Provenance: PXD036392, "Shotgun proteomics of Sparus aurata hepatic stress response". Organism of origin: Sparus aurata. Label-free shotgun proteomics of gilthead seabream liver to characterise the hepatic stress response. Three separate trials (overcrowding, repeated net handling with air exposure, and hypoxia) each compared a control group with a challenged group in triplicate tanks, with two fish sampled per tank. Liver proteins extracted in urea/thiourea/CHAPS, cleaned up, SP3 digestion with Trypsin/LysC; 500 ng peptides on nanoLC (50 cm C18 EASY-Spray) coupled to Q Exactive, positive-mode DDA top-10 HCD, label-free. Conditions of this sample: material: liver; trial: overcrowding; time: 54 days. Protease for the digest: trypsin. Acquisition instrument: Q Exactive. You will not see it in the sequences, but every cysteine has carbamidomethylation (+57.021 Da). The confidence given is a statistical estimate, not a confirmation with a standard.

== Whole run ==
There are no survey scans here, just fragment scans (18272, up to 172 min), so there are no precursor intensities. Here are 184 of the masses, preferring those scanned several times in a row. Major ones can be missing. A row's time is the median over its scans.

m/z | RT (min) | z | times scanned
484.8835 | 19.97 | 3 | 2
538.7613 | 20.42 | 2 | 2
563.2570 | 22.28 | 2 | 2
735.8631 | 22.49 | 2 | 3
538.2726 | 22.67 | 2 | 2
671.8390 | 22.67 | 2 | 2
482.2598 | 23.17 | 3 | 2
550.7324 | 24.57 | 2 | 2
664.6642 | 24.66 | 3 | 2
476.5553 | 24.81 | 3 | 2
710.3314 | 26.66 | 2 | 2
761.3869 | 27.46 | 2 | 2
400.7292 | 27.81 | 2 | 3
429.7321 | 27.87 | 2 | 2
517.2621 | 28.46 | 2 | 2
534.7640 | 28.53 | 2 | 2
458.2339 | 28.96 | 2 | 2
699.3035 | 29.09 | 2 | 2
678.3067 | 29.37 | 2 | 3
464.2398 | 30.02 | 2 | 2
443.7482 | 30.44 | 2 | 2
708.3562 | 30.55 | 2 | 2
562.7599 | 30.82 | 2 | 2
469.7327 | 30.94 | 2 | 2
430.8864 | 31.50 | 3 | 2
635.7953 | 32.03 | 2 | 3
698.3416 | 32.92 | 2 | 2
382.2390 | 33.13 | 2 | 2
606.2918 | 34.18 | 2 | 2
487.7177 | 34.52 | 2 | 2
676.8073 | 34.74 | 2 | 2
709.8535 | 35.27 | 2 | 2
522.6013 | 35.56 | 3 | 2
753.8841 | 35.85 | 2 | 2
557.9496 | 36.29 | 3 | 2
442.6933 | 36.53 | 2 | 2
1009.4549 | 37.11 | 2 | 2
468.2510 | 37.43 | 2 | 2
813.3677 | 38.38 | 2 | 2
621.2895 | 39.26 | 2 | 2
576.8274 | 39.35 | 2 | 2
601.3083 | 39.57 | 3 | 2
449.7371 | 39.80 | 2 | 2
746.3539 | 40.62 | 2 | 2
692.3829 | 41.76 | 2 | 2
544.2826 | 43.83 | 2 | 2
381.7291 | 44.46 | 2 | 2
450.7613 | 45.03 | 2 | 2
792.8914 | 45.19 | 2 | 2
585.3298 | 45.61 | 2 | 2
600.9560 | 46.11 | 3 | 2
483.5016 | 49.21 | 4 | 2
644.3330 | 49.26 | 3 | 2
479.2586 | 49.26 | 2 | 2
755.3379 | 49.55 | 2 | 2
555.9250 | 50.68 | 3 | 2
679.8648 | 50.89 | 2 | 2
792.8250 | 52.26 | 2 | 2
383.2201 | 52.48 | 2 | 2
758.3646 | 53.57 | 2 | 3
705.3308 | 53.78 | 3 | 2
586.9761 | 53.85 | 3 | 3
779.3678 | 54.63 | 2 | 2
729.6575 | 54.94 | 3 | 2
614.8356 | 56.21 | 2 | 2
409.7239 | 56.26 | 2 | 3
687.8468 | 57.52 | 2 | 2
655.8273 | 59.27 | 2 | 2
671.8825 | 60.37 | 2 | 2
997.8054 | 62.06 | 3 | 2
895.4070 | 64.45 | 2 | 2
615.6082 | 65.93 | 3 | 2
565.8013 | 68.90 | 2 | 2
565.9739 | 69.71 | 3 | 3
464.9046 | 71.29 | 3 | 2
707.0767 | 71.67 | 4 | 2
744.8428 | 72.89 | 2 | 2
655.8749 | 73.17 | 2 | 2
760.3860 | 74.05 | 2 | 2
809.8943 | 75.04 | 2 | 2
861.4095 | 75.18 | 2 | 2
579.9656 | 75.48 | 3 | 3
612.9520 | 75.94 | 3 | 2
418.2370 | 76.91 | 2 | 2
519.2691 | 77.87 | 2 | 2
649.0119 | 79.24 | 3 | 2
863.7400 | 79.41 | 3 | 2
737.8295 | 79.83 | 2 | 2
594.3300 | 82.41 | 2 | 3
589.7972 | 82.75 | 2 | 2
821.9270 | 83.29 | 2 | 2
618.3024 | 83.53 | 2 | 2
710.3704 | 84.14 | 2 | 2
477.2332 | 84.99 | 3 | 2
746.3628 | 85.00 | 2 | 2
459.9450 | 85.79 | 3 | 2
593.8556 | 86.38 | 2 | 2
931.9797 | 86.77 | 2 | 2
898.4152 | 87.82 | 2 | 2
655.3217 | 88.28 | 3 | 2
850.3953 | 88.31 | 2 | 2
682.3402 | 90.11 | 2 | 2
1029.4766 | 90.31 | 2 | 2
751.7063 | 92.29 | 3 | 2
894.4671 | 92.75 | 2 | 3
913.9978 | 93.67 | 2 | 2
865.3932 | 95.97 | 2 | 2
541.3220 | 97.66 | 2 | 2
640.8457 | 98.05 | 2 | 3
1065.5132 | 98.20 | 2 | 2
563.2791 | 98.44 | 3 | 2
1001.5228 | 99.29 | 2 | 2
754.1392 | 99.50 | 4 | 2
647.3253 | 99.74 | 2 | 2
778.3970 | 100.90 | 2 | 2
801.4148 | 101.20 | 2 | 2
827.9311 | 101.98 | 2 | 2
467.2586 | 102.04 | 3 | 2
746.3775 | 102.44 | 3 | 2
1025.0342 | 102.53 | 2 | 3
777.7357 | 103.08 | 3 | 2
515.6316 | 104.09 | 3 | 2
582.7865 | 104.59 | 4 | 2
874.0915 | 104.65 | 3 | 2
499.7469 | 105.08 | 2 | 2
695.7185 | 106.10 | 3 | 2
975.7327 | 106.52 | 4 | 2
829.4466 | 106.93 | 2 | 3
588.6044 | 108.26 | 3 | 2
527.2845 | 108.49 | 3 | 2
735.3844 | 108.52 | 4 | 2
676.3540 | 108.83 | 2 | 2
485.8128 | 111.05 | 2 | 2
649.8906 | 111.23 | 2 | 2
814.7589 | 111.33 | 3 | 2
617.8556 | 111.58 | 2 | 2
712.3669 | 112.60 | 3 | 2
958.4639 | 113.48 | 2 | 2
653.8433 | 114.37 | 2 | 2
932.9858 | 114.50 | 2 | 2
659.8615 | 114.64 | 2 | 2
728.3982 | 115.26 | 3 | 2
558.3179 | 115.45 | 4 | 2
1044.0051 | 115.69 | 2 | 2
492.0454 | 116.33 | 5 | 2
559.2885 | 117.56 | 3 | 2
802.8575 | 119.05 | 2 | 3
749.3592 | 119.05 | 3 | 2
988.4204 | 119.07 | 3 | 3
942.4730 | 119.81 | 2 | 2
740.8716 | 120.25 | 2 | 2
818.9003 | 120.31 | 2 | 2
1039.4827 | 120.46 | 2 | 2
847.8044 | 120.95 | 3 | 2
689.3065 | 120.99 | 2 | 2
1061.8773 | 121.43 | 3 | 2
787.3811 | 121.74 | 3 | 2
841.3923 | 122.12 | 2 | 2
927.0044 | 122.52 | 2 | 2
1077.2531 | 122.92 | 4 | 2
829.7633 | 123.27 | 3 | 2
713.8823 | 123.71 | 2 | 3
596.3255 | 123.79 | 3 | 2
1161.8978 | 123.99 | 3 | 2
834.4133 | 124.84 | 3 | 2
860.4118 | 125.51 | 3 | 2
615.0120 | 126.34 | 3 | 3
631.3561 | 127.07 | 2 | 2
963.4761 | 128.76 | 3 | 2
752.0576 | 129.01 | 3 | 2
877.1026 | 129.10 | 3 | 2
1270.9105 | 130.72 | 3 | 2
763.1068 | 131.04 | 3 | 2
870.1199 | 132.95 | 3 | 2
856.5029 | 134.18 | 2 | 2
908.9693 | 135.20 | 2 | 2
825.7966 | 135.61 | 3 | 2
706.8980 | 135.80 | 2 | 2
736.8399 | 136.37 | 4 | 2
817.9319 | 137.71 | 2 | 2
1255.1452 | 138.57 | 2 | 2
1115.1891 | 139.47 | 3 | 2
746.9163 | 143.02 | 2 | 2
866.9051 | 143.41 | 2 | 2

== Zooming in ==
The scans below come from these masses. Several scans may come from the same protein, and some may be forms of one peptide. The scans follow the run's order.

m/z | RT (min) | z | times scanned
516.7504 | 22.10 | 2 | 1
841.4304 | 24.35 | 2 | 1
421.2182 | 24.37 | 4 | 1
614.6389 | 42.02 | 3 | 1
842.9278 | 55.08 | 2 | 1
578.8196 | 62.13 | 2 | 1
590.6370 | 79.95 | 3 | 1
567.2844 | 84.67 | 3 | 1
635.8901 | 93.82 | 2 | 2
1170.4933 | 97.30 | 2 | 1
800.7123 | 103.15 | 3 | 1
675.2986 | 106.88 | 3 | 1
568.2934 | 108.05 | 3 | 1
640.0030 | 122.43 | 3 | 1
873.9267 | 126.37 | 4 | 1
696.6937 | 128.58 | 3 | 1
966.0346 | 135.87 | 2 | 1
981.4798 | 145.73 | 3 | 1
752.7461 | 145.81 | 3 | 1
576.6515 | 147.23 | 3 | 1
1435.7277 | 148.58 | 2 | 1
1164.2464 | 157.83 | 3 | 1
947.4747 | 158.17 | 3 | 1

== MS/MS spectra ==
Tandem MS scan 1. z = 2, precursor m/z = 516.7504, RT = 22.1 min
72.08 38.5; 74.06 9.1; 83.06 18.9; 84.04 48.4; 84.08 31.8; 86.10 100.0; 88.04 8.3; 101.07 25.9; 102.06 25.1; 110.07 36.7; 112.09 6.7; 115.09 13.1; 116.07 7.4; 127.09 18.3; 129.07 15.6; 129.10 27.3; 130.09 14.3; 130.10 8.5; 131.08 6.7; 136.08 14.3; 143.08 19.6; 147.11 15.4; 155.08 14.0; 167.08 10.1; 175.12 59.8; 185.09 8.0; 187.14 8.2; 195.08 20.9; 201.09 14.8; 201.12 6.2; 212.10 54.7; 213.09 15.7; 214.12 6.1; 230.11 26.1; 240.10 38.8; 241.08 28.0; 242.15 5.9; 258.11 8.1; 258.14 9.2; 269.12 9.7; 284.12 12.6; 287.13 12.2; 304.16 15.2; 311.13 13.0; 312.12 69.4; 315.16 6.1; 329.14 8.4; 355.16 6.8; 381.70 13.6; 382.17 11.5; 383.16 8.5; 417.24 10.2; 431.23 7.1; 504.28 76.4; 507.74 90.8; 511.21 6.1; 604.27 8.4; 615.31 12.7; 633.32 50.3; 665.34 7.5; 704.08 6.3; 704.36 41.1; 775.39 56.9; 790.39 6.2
Marked peaks:
175.12	y1 +R
304.16	y2 +E
417.24	y3 +L
504.28	y4 +S
633.32	y5 +E
704.36	y6 +A
775.39	y7 +A
258.11	b2 +QE
329.14	b3 +A
287.13	y2-NH3
615.31	y5-H2O
240.10	b2-H2O
241.08	b2-NH3
311.13	b3-H2O
312.12	b3-NH3
382.17	b4-H2O
383.16	b4-NH3
511.21	b5-H2O
101.07	a1
230.11	a2
507.74	precursor-H2O++
115.09	internal-AA-CO
143.08	internal-AA
201.09	internal-EA
201.12	internal-SL
84.04	imm E-H2O
86.10	imm L/I
102.06	imm E
112.09	imm R-NH3
Top hit: QEAAESLER, almost certain, 99%
Source protein: Selenoprotein L (selenol, A0A671V8T0)

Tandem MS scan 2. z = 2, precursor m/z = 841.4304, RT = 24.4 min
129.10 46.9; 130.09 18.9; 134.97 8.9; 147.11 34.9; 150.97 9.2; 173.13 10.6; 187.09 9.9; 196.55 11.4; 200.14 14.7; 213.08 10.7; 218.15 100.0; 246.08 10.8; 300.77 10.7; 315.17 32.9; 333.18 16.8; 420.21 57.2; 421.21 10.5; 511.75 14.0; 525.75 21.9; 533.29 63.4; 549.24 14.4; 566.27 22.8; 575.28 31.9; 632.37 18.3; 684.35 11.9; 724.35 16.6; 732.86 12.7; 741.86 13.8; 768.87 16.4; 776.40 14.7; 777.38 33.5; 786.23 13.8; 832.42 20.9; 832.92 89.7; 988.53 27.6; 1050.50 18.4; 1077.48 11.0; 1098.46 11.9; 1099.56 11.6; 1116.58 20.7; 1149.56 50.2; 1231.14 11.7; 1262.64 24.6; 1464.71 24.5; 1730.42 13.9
Marked peaks:
147.11	y1 +K
218.15	y2 +A
333.18	y3 +D
420.21	y4 +S
533.29	y5 +L
632.37	y6 +V
988.53	y9 +ENL
1116.58	y10 +Q
684.35	y12++ +NH
741.86	y13++ +D
777.38	y14++ +A
200.14	b2 +KA
315.17	b3 +D
566.27	b5 +NH
1050.50	b9
525.75	b9++
1149.56	b10 +V
575.28	b10++
1262.64	b11 +L
1464.71	b13 +SD
732.86	b13++
129.10	y1-H2O
130.09	y1-NH3
1099.56	y10-NH3
768.87	y14-NH3++
549.24	b5-NH3
724.35	b13-NH3++
832.42	precursor-H2O++
832.92	precursor-NH3++
Top hit: KADNHQENLVLSDAK, almost certain, 99%
Source protein: Endoplasmic reticulum resident protein 27 (erp27, A0A671YHN1)

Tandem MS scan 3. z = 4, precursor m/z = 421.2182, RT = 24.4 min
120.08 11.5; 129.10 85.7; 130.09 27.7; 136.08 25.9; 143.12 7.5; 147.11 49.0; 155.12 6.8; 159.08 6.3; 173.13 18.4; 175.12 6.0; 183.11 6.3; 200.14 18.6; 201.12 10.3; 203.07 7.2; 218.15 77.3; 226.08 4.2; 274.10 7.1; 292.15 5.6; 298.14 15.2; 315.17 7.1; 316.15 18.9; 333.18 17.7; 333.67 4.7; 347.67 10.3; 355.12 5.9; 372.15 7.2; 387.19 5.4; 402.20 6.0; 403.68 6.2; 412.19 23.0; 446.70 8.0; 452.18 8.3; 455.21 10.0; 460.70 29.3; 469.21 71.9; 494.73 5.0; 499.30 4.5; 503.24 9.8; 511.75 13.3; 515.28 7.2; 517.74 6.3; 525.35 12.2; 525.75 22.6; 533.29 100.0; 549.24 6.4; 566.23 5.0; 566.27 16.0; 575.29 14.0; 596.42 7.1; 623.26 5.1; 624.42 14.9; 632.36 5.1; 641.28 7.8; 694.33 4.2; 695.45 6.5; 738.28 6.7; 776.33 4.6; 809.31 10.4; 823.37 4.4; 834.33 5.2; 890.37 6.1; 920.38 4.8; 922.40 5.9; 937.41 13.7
Same neutral mass as scan 2, in a different charge state and at about the same time. Recurring here: that scan's b5, b9++, b10++, y1, y2, y3, y5 and y6.
Marked peaks:
147.11	y1 +K
218.15	y2 +A
333.18	y3 +D
533.29	y5 +LS
632.36	y6 +V
200.14	b2 +KA
315.17	b3 +D
566.27	b5 +NH
694.33	b6 +Q
347.67	b6++
823.37	b7 +E
412.19	b7++
937.41	b8 +N
469.21	b8++
525.75	b9++ +L
575.29	b10++ +V
129.10	y1-H2O
130.09	y1-NH3
201.12	y2-NH3
316.15	y3-NH3
402.20	y4-H2O
515.28	y5-H2O
183.11	b2-NH3
298.14	b3-NH3
549.24	b5-NH3
403.68	b7-NH3++
920.38	b8-NH3
460.70	b8-NH3++
203.07	internal-SD
274.10	internal-SDA
372.15	internal-QEN
387.19	internal-LSDA
Top hit: KADNHQENLVLSDAK, almost certain, 99%
Source protein: Endoplasmic reticulum resident protein 27 (erp27, A0A671YHN1)

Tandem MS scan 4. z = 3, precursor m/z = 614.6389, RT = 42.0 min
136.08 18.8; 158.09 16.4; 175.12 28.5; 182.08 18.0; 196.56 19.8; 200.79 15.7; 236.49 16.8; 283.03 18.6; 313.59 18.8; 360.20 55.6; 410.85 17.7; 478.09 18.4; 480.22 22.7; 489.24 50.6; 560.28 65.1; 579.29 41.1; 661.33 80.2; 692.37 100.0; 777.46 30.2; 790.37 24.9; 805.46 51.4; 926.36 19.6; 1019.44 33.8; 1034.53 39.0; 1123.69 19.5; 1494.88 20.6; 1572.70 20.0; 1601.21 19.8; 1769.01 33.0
Marked peaks:
175.12	y1 +R
360.20	y3 +GQ
489.24	y4 +E
560.28	y5 +A
661.33	y6 +T
790.37	y7 +E
1019.44	y10 +GGD
158.09	y1-NH3
480.22	b4-H2O
579.29	b5-H2O
692.37	b6-H2O
805.46	b7-H2O
1034.53	b10-H2O
Top hit: EPDRVLIGGDETAEGQR, highly likely, 90%
Source protein: UDP-glucose 6-dehydrogenase (UGDH, A0A671TG73)

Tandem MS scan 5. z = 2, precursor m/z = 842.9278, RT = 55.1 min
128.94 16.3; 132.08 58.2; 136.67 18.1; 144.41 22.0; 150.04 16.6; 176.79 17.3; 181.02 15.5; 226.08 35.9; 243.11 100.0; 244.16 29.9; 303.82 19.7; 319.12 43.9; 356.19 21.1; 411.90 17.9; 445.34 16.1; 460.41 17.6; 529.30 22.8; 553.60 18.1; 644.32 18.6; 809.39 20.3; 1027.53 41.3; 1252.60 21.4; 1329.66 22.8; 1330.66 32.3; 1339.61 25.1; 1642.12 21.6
Marked peaks:
244.16	y2 +PK
529.30	y5 +VDA
644.32	y6 +D
1027.53	y10
1329.66	y13 +SQS
243.11	b2 +NQ
356.19	b3 +I
226.08	b2-NH3
1330.66	y13 13C
Top hit: NQISQSGVQVDVDAPK, highly likely, 90%
Source protein: Keratin 18b (LOC115584132, A0A671XAV3) (or a close relative)

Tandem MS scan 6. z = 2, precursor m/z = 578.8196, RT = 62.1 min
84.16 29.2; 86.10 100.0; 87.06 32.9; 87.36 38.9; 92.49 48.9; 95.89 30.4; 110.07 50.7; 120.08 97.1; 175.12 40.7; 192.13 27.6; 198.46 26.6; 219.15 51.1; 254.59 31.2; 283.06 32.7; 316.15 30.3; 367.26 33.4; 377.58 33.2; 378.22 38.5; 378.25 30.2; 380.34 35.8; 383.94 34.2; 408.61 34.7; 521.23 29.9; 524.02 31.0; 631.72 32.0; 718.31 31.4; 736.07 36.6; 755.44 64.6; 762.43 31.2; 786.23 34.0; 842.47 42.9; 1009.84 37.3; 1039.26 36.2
Marked peaks:
175.12	y1 +R
755.44	y7
378.22	y7++
842.47	y8 +S
86.10	imm L/I
87.06	imm N
Top hit: LSNSPLGEALR, more likely than not, 75%
Source protein: OCIA domain-containing protein 1 (ociad1, A0A671YHS1), if the peptide is right

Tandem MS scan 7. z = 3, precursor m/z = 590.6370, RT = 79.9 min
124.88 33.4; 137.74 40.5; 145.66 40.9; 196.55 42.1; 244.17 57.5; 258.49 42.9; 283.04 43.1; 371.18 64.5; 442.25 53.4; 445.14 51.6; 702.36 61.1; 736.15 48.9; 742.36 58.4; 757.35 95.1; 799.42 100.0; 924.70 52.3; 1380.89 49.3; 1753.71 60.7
Marked peaks:
244.17	y2 +PK
702.36	y6
799.42	y7 +P
757.35	b6
Top hit: LTEHEFLTPLEESPK, highly likely, 90%
Source protein: Rho GDP-dissociation inhibitor 1 (ARHGDIA, A0A671YPH1)

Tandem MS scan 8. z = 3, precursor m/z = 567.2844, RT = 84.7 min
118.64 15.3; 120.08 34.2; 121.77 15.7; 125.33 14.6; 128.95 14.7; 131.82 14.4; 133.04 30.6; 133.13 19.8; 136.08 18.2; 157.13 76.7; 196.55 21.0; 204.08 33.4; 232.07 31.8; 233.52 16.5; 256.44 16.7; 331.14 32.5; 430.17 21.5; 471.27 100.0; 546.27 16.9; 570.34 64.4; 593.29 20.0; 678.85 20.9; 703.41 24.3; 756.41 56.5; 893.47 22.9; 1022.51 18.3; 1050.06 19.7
Marked peaks:
471.27	y4
570.34	y5 +V
756.41	y6 +W
893.47	y7 +H
1022.51	y8 +E
593.29	y9++ +Y
157.13	a2
204.08	internal-CA-CO
232.07	internal-CA
331.14	internal-CAV
430.17	internal-YEH
133.04	imm C(cam)
136.08	imm Y
Top hit: ALCAVYEHWVPQAR, highly likely, 90%
Source protein: UDP-glucose 6-dehydrogenase (UGDH, A0A671TG73)

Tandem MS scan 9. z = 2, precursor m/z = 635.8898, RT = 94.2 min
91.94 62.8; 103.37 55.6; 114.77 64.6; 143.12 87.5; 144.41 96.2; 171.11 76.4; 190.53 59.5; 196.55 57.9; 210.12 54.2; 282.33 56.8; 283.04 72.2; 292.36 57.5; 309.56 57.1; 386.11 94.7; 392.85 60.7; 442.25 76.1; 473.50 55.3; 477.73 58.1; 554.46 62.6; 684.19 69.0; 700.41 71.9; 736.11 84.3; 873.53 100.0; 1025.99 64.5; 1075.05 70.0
Marked peaks:
873.53	y8
171.11	b2 +AV
143.12	a2
Top hit: AVVQLLLQTSAK, about even, 60%
Source protein: 15-hydroxyprostaglandin dehydrogenase [NAD(+)] (hpgd, A0A671U0X7), if the peptide is right

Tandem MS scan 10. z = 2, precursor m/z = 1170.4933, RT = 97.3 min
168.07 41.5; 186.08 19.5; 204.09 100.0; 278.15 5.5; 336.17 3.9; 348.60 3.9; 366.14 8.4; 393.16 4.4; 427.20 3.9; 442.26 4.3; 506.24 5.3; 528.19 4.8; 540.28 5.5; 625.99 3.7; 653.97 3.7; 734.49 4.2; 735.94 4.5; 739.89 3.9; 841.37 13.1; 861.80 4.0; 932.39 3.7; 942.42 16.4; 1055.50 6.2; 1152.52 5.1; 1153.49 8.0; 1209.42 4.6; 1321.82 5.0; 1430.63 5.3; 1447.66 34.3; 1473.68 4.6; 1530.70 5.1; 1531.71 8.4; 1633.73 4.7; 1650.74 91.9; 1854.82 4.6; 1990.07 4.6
Marked peaks:
278.15	y2 +MK
540.28	y4 +YV
841.37	y7 +GED
942.42	y8 +T
1055.50	y9 +L
393.16	b3 +MFN
506.24	b4 +L
1153.49	b10-NH3
168.07	HexNAc-2H2O
186.08	HexNAc-H2O
204.09	HexNAc
366.14	HexHexNAc
528.19	Hex2HexNAc
1447.66	Y0
1650.74	Y1
Top hit: MFN(+892.32)LTGEDYVMK, highly likely, 90%
Source protein: Cathepsin D-like (napsa, A0A671WI31)

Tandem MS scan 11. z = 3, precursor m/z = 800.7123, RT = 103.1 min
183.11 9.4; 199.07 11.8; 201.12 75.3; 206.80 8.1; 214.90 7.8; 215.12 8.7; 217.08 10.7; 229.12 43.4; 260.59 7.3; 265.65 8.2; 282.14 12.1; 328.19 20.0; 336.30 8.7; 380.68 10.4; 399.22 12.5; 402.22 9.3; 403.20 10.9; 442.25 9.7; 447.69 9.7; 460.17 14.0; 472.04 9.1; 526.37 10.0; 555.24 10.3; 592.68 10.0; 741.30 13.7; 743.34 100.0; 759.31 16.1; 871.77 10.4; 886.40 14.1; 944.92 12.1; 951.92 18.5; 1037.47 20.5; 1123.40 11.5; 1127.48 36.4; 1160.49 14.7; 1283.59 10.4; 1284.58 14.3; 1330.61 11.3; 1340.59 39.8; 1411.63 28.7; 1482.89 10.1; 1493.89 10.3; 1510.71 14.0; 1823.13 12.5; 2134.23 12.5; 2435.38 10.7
Marked peaks:
403.20	y3 +NNR
743.34	y6 +PQD
886.40	y16++
951.92	y17++ +M
229.12	b2 +DL
328.19	b3 +V
399.22	b4 +A
201.12	a2
Top hit: DLVAVMSAVRDGQEADPQDNNR, highly likely, 90%
Source protein: Leukotriene A(4) hydrolase (LTA4H, A0A671UFN3)

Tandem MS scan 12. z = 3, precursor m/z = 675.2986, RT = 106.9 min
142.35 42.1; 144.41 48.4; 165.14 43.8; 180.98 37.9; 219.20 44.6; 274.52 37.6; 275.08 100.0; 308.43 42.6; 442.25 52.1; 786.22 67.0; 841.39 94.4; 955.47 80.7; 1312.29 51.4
Marked peaks:
841.39	y7
275.08	b2 +NC
Top hit: NCMSEFMGLIHGHYEAK, about even, 60%
Source protein: Homogentisate 1,2-dioxygenase (HGD, A0A671WGN9), if the peptide is right

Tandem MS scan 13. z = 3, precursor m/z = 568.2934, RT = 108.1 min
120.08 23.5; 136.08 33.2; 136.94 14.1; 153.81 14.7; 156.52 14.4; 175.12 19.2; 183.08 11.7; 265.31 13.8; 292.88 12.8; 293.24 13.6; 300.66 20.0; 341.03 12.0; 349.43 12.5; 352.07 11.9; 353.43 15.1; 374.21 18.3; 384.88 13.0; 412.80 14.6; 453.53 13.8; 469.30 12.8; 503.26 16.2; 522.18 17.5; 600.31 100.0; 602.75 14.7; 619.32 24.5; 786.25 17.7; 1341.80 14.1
Marked peaks:
175.12	y1 +R
374.21	y3 +AQ
503.26	y4 +E
600.31	y5 +P
300.66	y5++
469.30	internal-IELL
136.08	imm Y
Top hit: IYGADDIELLPEAQR, highly likely, 90%
Source protein: C-1-tetrahydrofolate synthase, cytoplasmic (MTHFD1, A0A671XDP2)

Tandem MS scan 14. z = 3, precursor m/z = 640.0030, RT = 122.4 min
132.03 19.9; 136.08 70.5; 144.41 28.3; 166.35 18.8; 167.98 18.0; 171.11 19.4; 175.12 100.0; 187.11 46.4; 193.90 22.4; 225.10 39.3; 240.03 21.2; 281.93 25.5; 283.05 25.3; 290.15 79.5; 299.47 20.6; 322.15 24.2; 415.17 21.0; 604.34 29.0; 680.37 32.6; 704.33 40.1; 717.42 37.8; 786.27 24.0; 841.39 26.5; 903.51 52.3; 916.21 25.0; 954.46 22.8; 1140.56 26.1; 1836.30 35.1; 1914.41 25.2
Marked peaks:
175.12	y1 +R
290.15	y2 +D
704.33	y5 +WLD
841.39	y6 +H
225.10	b2 +HS
680.37	b7
Top hit: HSGLLTAVLANHWLDDR, highly likely, 90%
Source protein: Epoxide hydrolase 2, cytoplasmic (LOC115577027, A0A671Z0Y3)

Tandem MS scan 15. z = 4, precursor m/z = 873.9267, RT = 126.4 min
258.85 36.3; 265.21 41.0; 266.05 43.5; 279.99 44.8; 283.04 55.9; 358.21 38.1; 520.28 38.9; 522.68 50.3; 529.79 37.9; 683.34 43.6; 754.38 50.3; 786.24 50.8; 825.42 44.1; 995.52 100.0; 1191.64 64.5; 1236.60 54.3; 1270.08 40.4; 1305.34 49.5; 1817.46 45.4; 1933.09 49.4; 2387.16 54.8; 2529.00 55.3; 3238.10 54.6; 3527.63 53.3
Marked peaks:
520.28	y4
683.34	y5 +Y
754.38	y6 +A
825.42	y7 +A
995.52	y9 +GL
1191.64	y11 +PV
Top hit: ESGYLHIQATKPDTAGCGVNDSPVGLAAYIMEK, about even, 60%
Source protein: a variant or close relative of Epoxide hydrolase 1 (LOC115596303, A0A671YVR0), if the peptide is right

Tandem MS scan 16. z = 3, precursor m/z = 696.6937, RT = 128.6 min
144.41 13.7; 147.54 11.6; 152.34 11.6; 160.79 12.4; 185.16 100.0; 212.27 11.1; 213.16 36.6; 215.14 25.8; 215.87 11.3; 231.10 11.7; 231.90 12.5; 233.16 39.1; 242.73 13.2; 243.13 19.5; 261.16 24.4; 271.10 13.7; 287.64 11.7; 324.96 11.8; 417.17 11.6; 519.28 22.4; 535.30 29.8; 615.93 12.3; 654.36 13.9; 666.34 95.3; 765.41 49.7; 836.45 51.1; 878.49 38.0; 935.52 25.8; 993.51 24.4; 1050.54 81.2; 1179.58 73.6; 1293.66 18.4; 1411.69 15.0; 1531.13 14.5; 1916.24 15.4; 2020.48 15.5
Marked peaks:
519.28	y5
666.34	y6 +F
836.45	y8 +GL
935.52	y9 +V
261.16	b2 +FI
233.16	a2
Top hit: FITEYSQVNAVGLFGSEVK, highly likely, 90%
Source protein: Endoplasmic reticulum resident protein 27 (erp27, A0A671YHN1)
Likely interfering peptide: VLEGDLVMNVFR/2 at m/z 696.37, with b2 213.16, y4 535.30, y6 765.41, y7 878.49, y8 993.51, y9 1050.54, y10 1179.58

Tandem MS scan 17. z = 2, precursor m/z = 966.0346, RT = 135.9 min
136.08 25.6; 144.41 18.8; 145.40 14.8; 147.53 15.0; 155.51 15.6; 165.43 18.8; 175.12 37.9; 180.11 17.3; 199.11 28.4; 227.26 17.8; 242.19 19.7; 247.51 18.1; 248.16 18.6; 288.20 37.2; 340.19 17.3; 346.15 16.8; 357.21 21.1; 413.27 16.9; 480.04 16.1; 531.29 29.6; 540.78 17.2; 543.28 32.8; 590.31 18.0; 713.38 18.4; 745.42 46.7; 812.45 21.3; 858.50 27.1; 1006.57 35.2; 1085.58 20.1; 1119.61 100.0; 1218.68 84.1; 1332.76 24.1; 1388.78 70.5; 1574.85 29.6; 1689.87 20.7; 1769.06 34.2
Marked peaks:
175.12	y1 +R
288.20	y2 +I
531.29	y4 +NE
745.42	y6 +TI
858.50	y7 +I
1119.61	y9 +NF
1218.68	y10 +V
1388.78	y12 +GL
1574.85	y14 +AD
1689.87	y15 +D
242.19	b2 +KL
357.21	b3 +D
543.28	b5 +AD
713.38	b7 +GL
812.45	b8 +V
340.19	b3-NH3
Top hit: KLDADGLVNFITINEIR, almost certain, 99%
Source protein: Endoplasmic reticulum resident protein 27 (erp27, A0A671YHN1)

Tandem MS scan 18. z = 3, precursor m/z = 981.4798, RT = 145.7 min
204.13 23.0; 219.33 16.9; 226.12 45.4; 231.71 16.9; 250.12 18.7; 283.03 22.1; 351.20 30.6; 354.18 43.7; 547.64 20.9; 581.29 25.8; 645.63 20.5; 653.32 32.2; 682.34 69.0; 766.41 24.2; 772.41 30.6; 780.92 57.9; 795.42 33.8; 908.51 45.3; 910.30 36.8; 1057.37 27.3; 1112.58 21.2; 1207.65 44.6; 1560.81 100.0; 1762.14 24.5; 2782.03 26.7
Marked peaks:
204.13	y2 +GK
351.20	y3 +F
581.29	y5 +TE
682.34	y6 +T
795.42	y7 +I
908.51	y8 +L
1207.65	y11 +GEI
1560.81	y14 +PQQ
780.92	y14++
910.30	b8
1057.37	b9 +F
772.41	y14-NH3++
226.12	internal-PQ
354.18	internal-PQQ
653.32	internal-PQQGEI
Top hit: CFNNSDGDFLIVPQQGEILITTEFGK, highly likely, 90%
Source protein: Homogentisate 1,2-dioxygenase (HGD, A0A671WGN9)

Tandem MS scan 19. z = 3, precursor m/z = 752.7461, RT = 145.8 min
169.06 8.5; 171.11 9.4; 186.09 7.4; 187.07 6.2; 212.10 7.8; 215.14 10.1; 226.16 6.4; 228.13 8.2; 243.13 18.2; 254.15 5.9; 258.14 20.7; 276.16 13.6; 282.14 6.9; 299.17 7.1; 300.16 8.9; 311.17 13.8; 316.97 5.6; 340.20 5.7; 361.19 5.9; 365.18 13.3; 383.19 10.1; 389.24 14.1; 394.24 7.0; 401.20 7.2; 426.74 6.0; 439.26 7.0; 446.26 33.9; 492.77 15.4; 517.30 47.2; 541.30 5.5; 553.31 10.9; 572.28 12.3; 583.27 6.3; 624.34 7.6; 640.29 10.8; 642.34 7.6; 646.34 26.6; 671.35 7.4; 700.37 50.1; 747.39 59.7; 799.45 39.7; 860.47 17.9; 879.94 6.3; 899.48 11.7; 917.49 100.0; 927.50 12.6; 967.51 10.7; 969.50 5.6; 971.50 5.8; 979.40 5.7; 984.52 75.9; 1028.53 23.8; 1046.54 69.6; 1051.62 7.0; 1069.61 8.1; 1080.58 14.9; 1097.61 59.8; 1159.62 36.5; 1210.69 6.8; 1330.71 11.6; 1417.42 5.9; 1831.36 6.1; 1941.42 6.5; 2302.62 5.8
Marked peaks:
276.16	y2 +EK
389.24	y3 +L
446.26	y4 +G
517.30	y5 +A
646.34	y6 +E
747.39	y7 +T
860.47	y8 +L
917.49	y9 +G
1046.54	y10 +E
1159.62	y11 +I
226.16	b2 +KP
340.20	b3 +N
439.26	b4 +V
553.31	b5 +N
700.37	b6 +F
799.45	b7 +V
927.50	b8 +Q
984.52	b9 +G
492.77	b9++
1097.61	b10 +L
1210.69	b11 +I
258.14	y2-H2O
899.48	y9-H2O
1028.53	y10-H2O
1080.58	b10-NH3
1069.61	a10
169.06	internal-EG-H2O
171.11	internal-GL
186.09	internal-QG
187.07	internal-EG
212.10	internal-PN
215.14	internal-LT
228.13	internal-VQ
243.13	internal-IE
282.14	internal-IEG-H2O
299.17	internal-QGL
300.16	internal-IEG
311.17	internal-PNV
361.19	internal-VNF
401.20	internal-EGLT
572.28	internal-PNVNF
671.35	internal-PNVNFV
Top hit: KPNVNFVQGLIEGLTEAGLEK, almost certain, 99%
Source protein: Arsenite methyltransferase (AS3MT, A0A671TYC6)

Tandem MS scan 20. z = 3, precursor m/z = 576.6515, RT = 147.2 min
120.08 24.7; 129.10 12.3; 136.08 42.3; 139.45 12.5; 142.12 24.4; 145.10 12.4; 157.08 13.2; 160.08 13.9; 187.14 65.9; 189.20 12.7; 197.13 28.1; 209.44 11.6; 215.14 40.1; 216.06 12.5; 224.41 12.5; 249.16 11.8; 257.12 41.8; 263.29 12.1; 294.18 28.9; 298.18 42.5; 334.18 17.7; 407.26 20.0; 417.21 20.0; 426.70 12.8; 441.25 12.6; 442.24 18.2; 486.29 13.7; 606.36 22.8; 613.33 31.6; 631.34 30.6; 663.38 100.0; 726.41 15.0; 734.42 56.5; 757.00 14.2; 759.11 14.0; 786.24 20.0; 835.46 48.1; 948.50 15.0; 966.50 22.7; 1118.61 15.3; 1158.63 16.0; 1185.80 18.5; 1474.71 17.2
Marked peaks:
294.18	y2 +FK
407.26	y3 +L
606.36	y5 +AQ
663.38	y6 +G
734.42	y7 +A
835.46	y8 +T
966.50	y9 +M
215.14	b2 +IT
129.10	y1-H2O
948.50	y9-H2O
1118.61	y11-H2O
197.13	b2-H2O
298.18	b3-H2O
631.34	b6-H2O
187.14	a2
257.12	internal-GAQ
334.18	internal-LYG
417.21	internal-LMTA
120.08	imm F
136.08	imm Y
Top hit: ITTLYGLMTAGAQLFK, almost certain, 99%
Source protein: Selenoprotein L (selenol, A0A671V8T0)

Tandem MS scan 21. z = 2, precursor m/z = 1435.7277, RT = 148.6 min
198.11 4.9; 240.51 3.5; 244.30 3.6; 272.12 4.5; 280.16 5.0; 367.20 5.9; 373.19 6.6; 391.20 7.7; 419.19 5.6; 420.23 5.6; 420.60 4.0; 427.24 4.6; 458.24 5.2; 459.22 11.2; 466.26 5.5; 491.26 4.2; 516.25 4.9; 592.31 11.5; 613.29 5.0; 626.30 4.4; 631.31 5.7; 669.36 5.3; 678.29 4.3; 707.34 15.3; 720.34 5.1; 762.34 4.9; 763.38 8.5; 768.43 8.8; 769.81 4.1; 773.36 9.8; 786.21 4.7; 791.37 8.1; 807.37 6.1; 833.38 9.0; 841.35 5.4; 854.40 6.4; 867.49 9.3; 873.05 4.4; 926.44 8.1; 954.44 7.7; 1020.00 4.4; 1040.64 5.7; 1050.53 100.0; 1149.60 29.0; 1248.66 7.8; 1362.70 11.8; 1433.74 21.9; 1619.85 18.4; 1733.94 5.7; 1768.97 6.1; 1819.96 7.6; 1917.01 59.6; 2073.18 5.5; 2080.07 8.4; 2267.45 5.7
Marked peaks:
420.23	y4
491.26	y5 +A
592.31	y6 +T
707.34	y7 +D
854.40	y8 +F
1050.53	y10 +PV
1149.60	y11 +V
1248.66	y12 +V
1362.70	y13 +N
1433.74	y14 +A
1619.85	y16 +SV
1819.96	y18 +SI
1917.01	y19 +P
2080.07	y20 +Y
419.19	b4
720.34	b7 +LGM
791.37	b8 +A
954.44	b9 +Y
773.36	b8-H2O
391.20	a4
763.38	a8
926.44	a9
272.12	internal-DGV
373.19	internal-LGMA
459.22	internal-PVFD
631.31	internal-PVFDTA
Top hit: FDGVLGMAYPSISVANVVPVFDTAMAAK, almost certain, 99%
Source protein: Cathepsin D-like (napsa, A0A671WI31)

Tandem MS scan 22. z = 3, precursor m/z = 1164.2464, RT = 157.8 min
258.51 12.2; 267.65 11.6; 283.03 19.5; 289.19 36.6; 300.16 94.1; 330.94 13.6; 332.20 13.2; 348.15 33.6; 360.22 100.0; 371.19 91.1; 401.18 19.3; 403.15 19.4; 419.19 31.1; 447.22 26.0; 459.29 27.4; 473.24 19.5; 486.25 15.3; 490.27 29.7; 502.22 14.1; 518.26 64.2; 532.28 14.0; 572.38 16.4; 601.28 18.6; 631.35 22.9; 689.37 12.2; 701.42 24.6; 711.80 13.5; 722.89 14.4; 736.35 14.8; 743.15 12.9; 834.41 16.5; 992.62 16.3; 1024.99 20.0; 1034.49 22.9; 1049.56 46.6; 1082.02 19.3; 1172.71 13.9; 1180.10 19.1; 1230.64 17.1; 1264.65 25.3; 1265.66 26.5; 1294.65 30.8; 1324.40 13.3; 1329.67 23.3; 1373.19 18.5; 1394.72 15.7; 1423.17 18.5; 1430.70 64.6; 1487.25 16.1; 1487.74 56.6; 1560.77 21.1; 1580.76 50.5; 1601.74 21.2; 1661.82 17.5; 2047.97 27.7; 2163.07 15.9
Marked peaks:
289.19	y3 +AAK
360.22	y4 +A
459.29	y5 +V
572.38	y6 +L
701.42	y7 +E
1049.56	y10 +GYQ
1264.65	y12 +SQ
1601.74	y15 +GE(+21.98)E
2047.97	y19
1180.10	y22++ +VVI
1329.67	y25++ +AEV
1373.19	y26++ +S
1430.70	y27++ +D
1487.25	y28++ +I
1560.77	y29++ +F
300.16	b3 +AVE
371.19	b4 +A
518.26	b5 +F
631.35	b6 +I
490.27	a5
332.20	internal-AFI
348.15	internal-EAF
403.15	internal-DSAE
447.22	internal-VEAF
1265.66	y12 13C
Top hit: AVEAFIDSAEVVVIGFLEGEESQGYQELVAAAK with a sodium ion in place of a proton (+21.982 Da) (unlocalised), highly likely, 90%
Source protein: Endoplasmic reticulum resident protein 27 (erp27, A0A671YHN1)

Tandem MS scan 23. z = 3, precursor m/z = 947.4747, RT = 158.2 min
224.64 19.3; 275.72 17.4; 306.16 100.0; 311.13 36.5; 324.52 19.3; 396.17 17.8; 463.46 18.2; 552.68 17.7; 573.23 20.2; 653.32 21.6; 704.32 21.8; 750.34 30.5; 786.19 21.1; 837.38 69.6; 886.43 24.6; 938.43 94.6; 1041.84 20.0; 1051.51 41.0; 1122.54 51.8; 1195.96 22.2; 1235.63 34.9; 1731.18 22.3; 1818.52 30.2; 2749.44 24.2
Marked peaks:
306.16	y2 +MR
750.34	y6
837.38	y7 +S
938.43	y8 +T
1051.51	y9 +L
1122.54	y10 +A
1235.63	y11 +L
704.32	b6
311.13	b3-H2O
573.23	b5-H2O
886.43	b8-H2O
Top hit: EAQFDITVASEIMAVLALTSSLEDMR, highly likely, 90%
Source protein: C-1-tetrahydrofolate synthase, cytoplasmic (MTHFD1, A0A671XDP2)

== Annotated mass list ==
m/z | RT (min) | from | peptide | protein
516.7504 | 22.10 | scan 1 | QEAAESLER | selenol
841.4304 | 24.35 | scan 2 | KADNHQENLVLSDAK | erp27
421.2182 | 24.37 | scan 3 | KADNHQENLVLSDAK | erp27
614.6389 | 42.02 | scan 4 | EPDRVLIGGDETAEGQR | UGDH
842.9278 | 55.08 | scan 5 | NQISQSGVQVDVDAPK | Keratin 18b (A0A671XAV3) (or a close relative)
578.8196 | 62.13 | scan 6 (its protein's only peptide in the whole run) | LSNSPLGEALR (uncertain) | ociad1, if the peptide is right (rests on one peptide)
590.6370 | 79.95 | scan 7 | LTEHEFLTPLEESPK | ARHGDIA
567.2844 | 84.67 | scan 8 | ALCAVYEHWVPQAR | UGDH
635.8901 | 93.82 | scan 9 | AVVQLLLQTSAK (uncertain) | hpgd, if the peptide is right
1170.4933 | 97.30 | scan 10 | MFN(+892.32)LTGEDYVMK | napsa
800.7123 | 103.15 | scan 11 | DLVAVMSAVRDGQEADPQDNNR | LTA4H
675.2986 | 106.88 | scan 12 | NCMSEFMGLIHGHYEAK (uncertain) | HGD, if the peptide is right
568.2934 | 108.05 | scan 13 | IYGADDIELLPEAQR | MTHFD1
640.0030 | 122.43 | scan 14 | HSGLLTAVLANHWLDDR | Epoxide hydrolase 2, cytoplasmic (A0A671Z0Y3)
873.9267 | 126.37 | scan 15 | ESGYLHIQATKPDTAGCGVNDSPVGLAAYIMEK (uncertain) | a variant or close relative of Epoxide hydrolase 1 (A0A671YVR0), if the peptide is right
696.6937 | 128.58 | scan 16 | FITEYSQVNAVGLFGSEVK | erp27
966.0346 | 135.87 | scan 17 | KLDADGLVNFITINEIR | erp27
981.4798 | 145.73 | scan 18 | CFNNSDGDFLIVPQQGEILITTEFGK | HGD
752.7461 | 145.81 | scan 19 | KPNVNFVQGLIEGLTEAGLEK | AS3MT
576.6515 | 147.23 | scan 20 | ITTLYGLMTAGAQLFK | selenol
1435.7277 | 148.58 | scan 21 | FDGVLGMAYPSISVANVVPVFDTAMAAK | napsa
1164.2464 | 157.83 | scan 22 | AVEAFIDSAEVVVIGFLEGEESQGYQELVAAAK, carrying a sodium ion in place of a proton (+21.982 Da) at an undetermined site | erp27
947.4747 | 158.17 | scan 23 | EAQFDITVASEIMAVLALTSSLEDMR | MTHFD1

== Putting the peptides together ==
- Scans 1 and 20: 2 peptides of Selenoprotein L (selenol, A0A671V8T0). These scans cover residues 32-40 and 46-61 of its 158 residues.
- Scans 2, 3, 16, 17 and 22: 4 peptides of Endoplasmic reticulum resident protein 27 (erp27, A0A671YHN1). These scans cover residues 31-63 and 94-144 of its 254 residues.
- Scans 4 and 8: 2 peptides of UDP-glucose 6-dehydrogenase (UGDH, A0A671TG73). These scans cover residues 174-190 and 194-207 of its 496 residues.
- Scans 10 and 21: 2 peptides of Cathepsin D-like (napsa, A0A671WI31). These scans cover residues 182-209 and 333-344 of its 397 residues.
- Scans 13 and 23: 2 peptides of C-1-tetrahydrofolate synthase, cytoplasmic (MTHFD1, A0A671XDP2). These scans cover residues 557-582 and 832-846 of its 934 residues.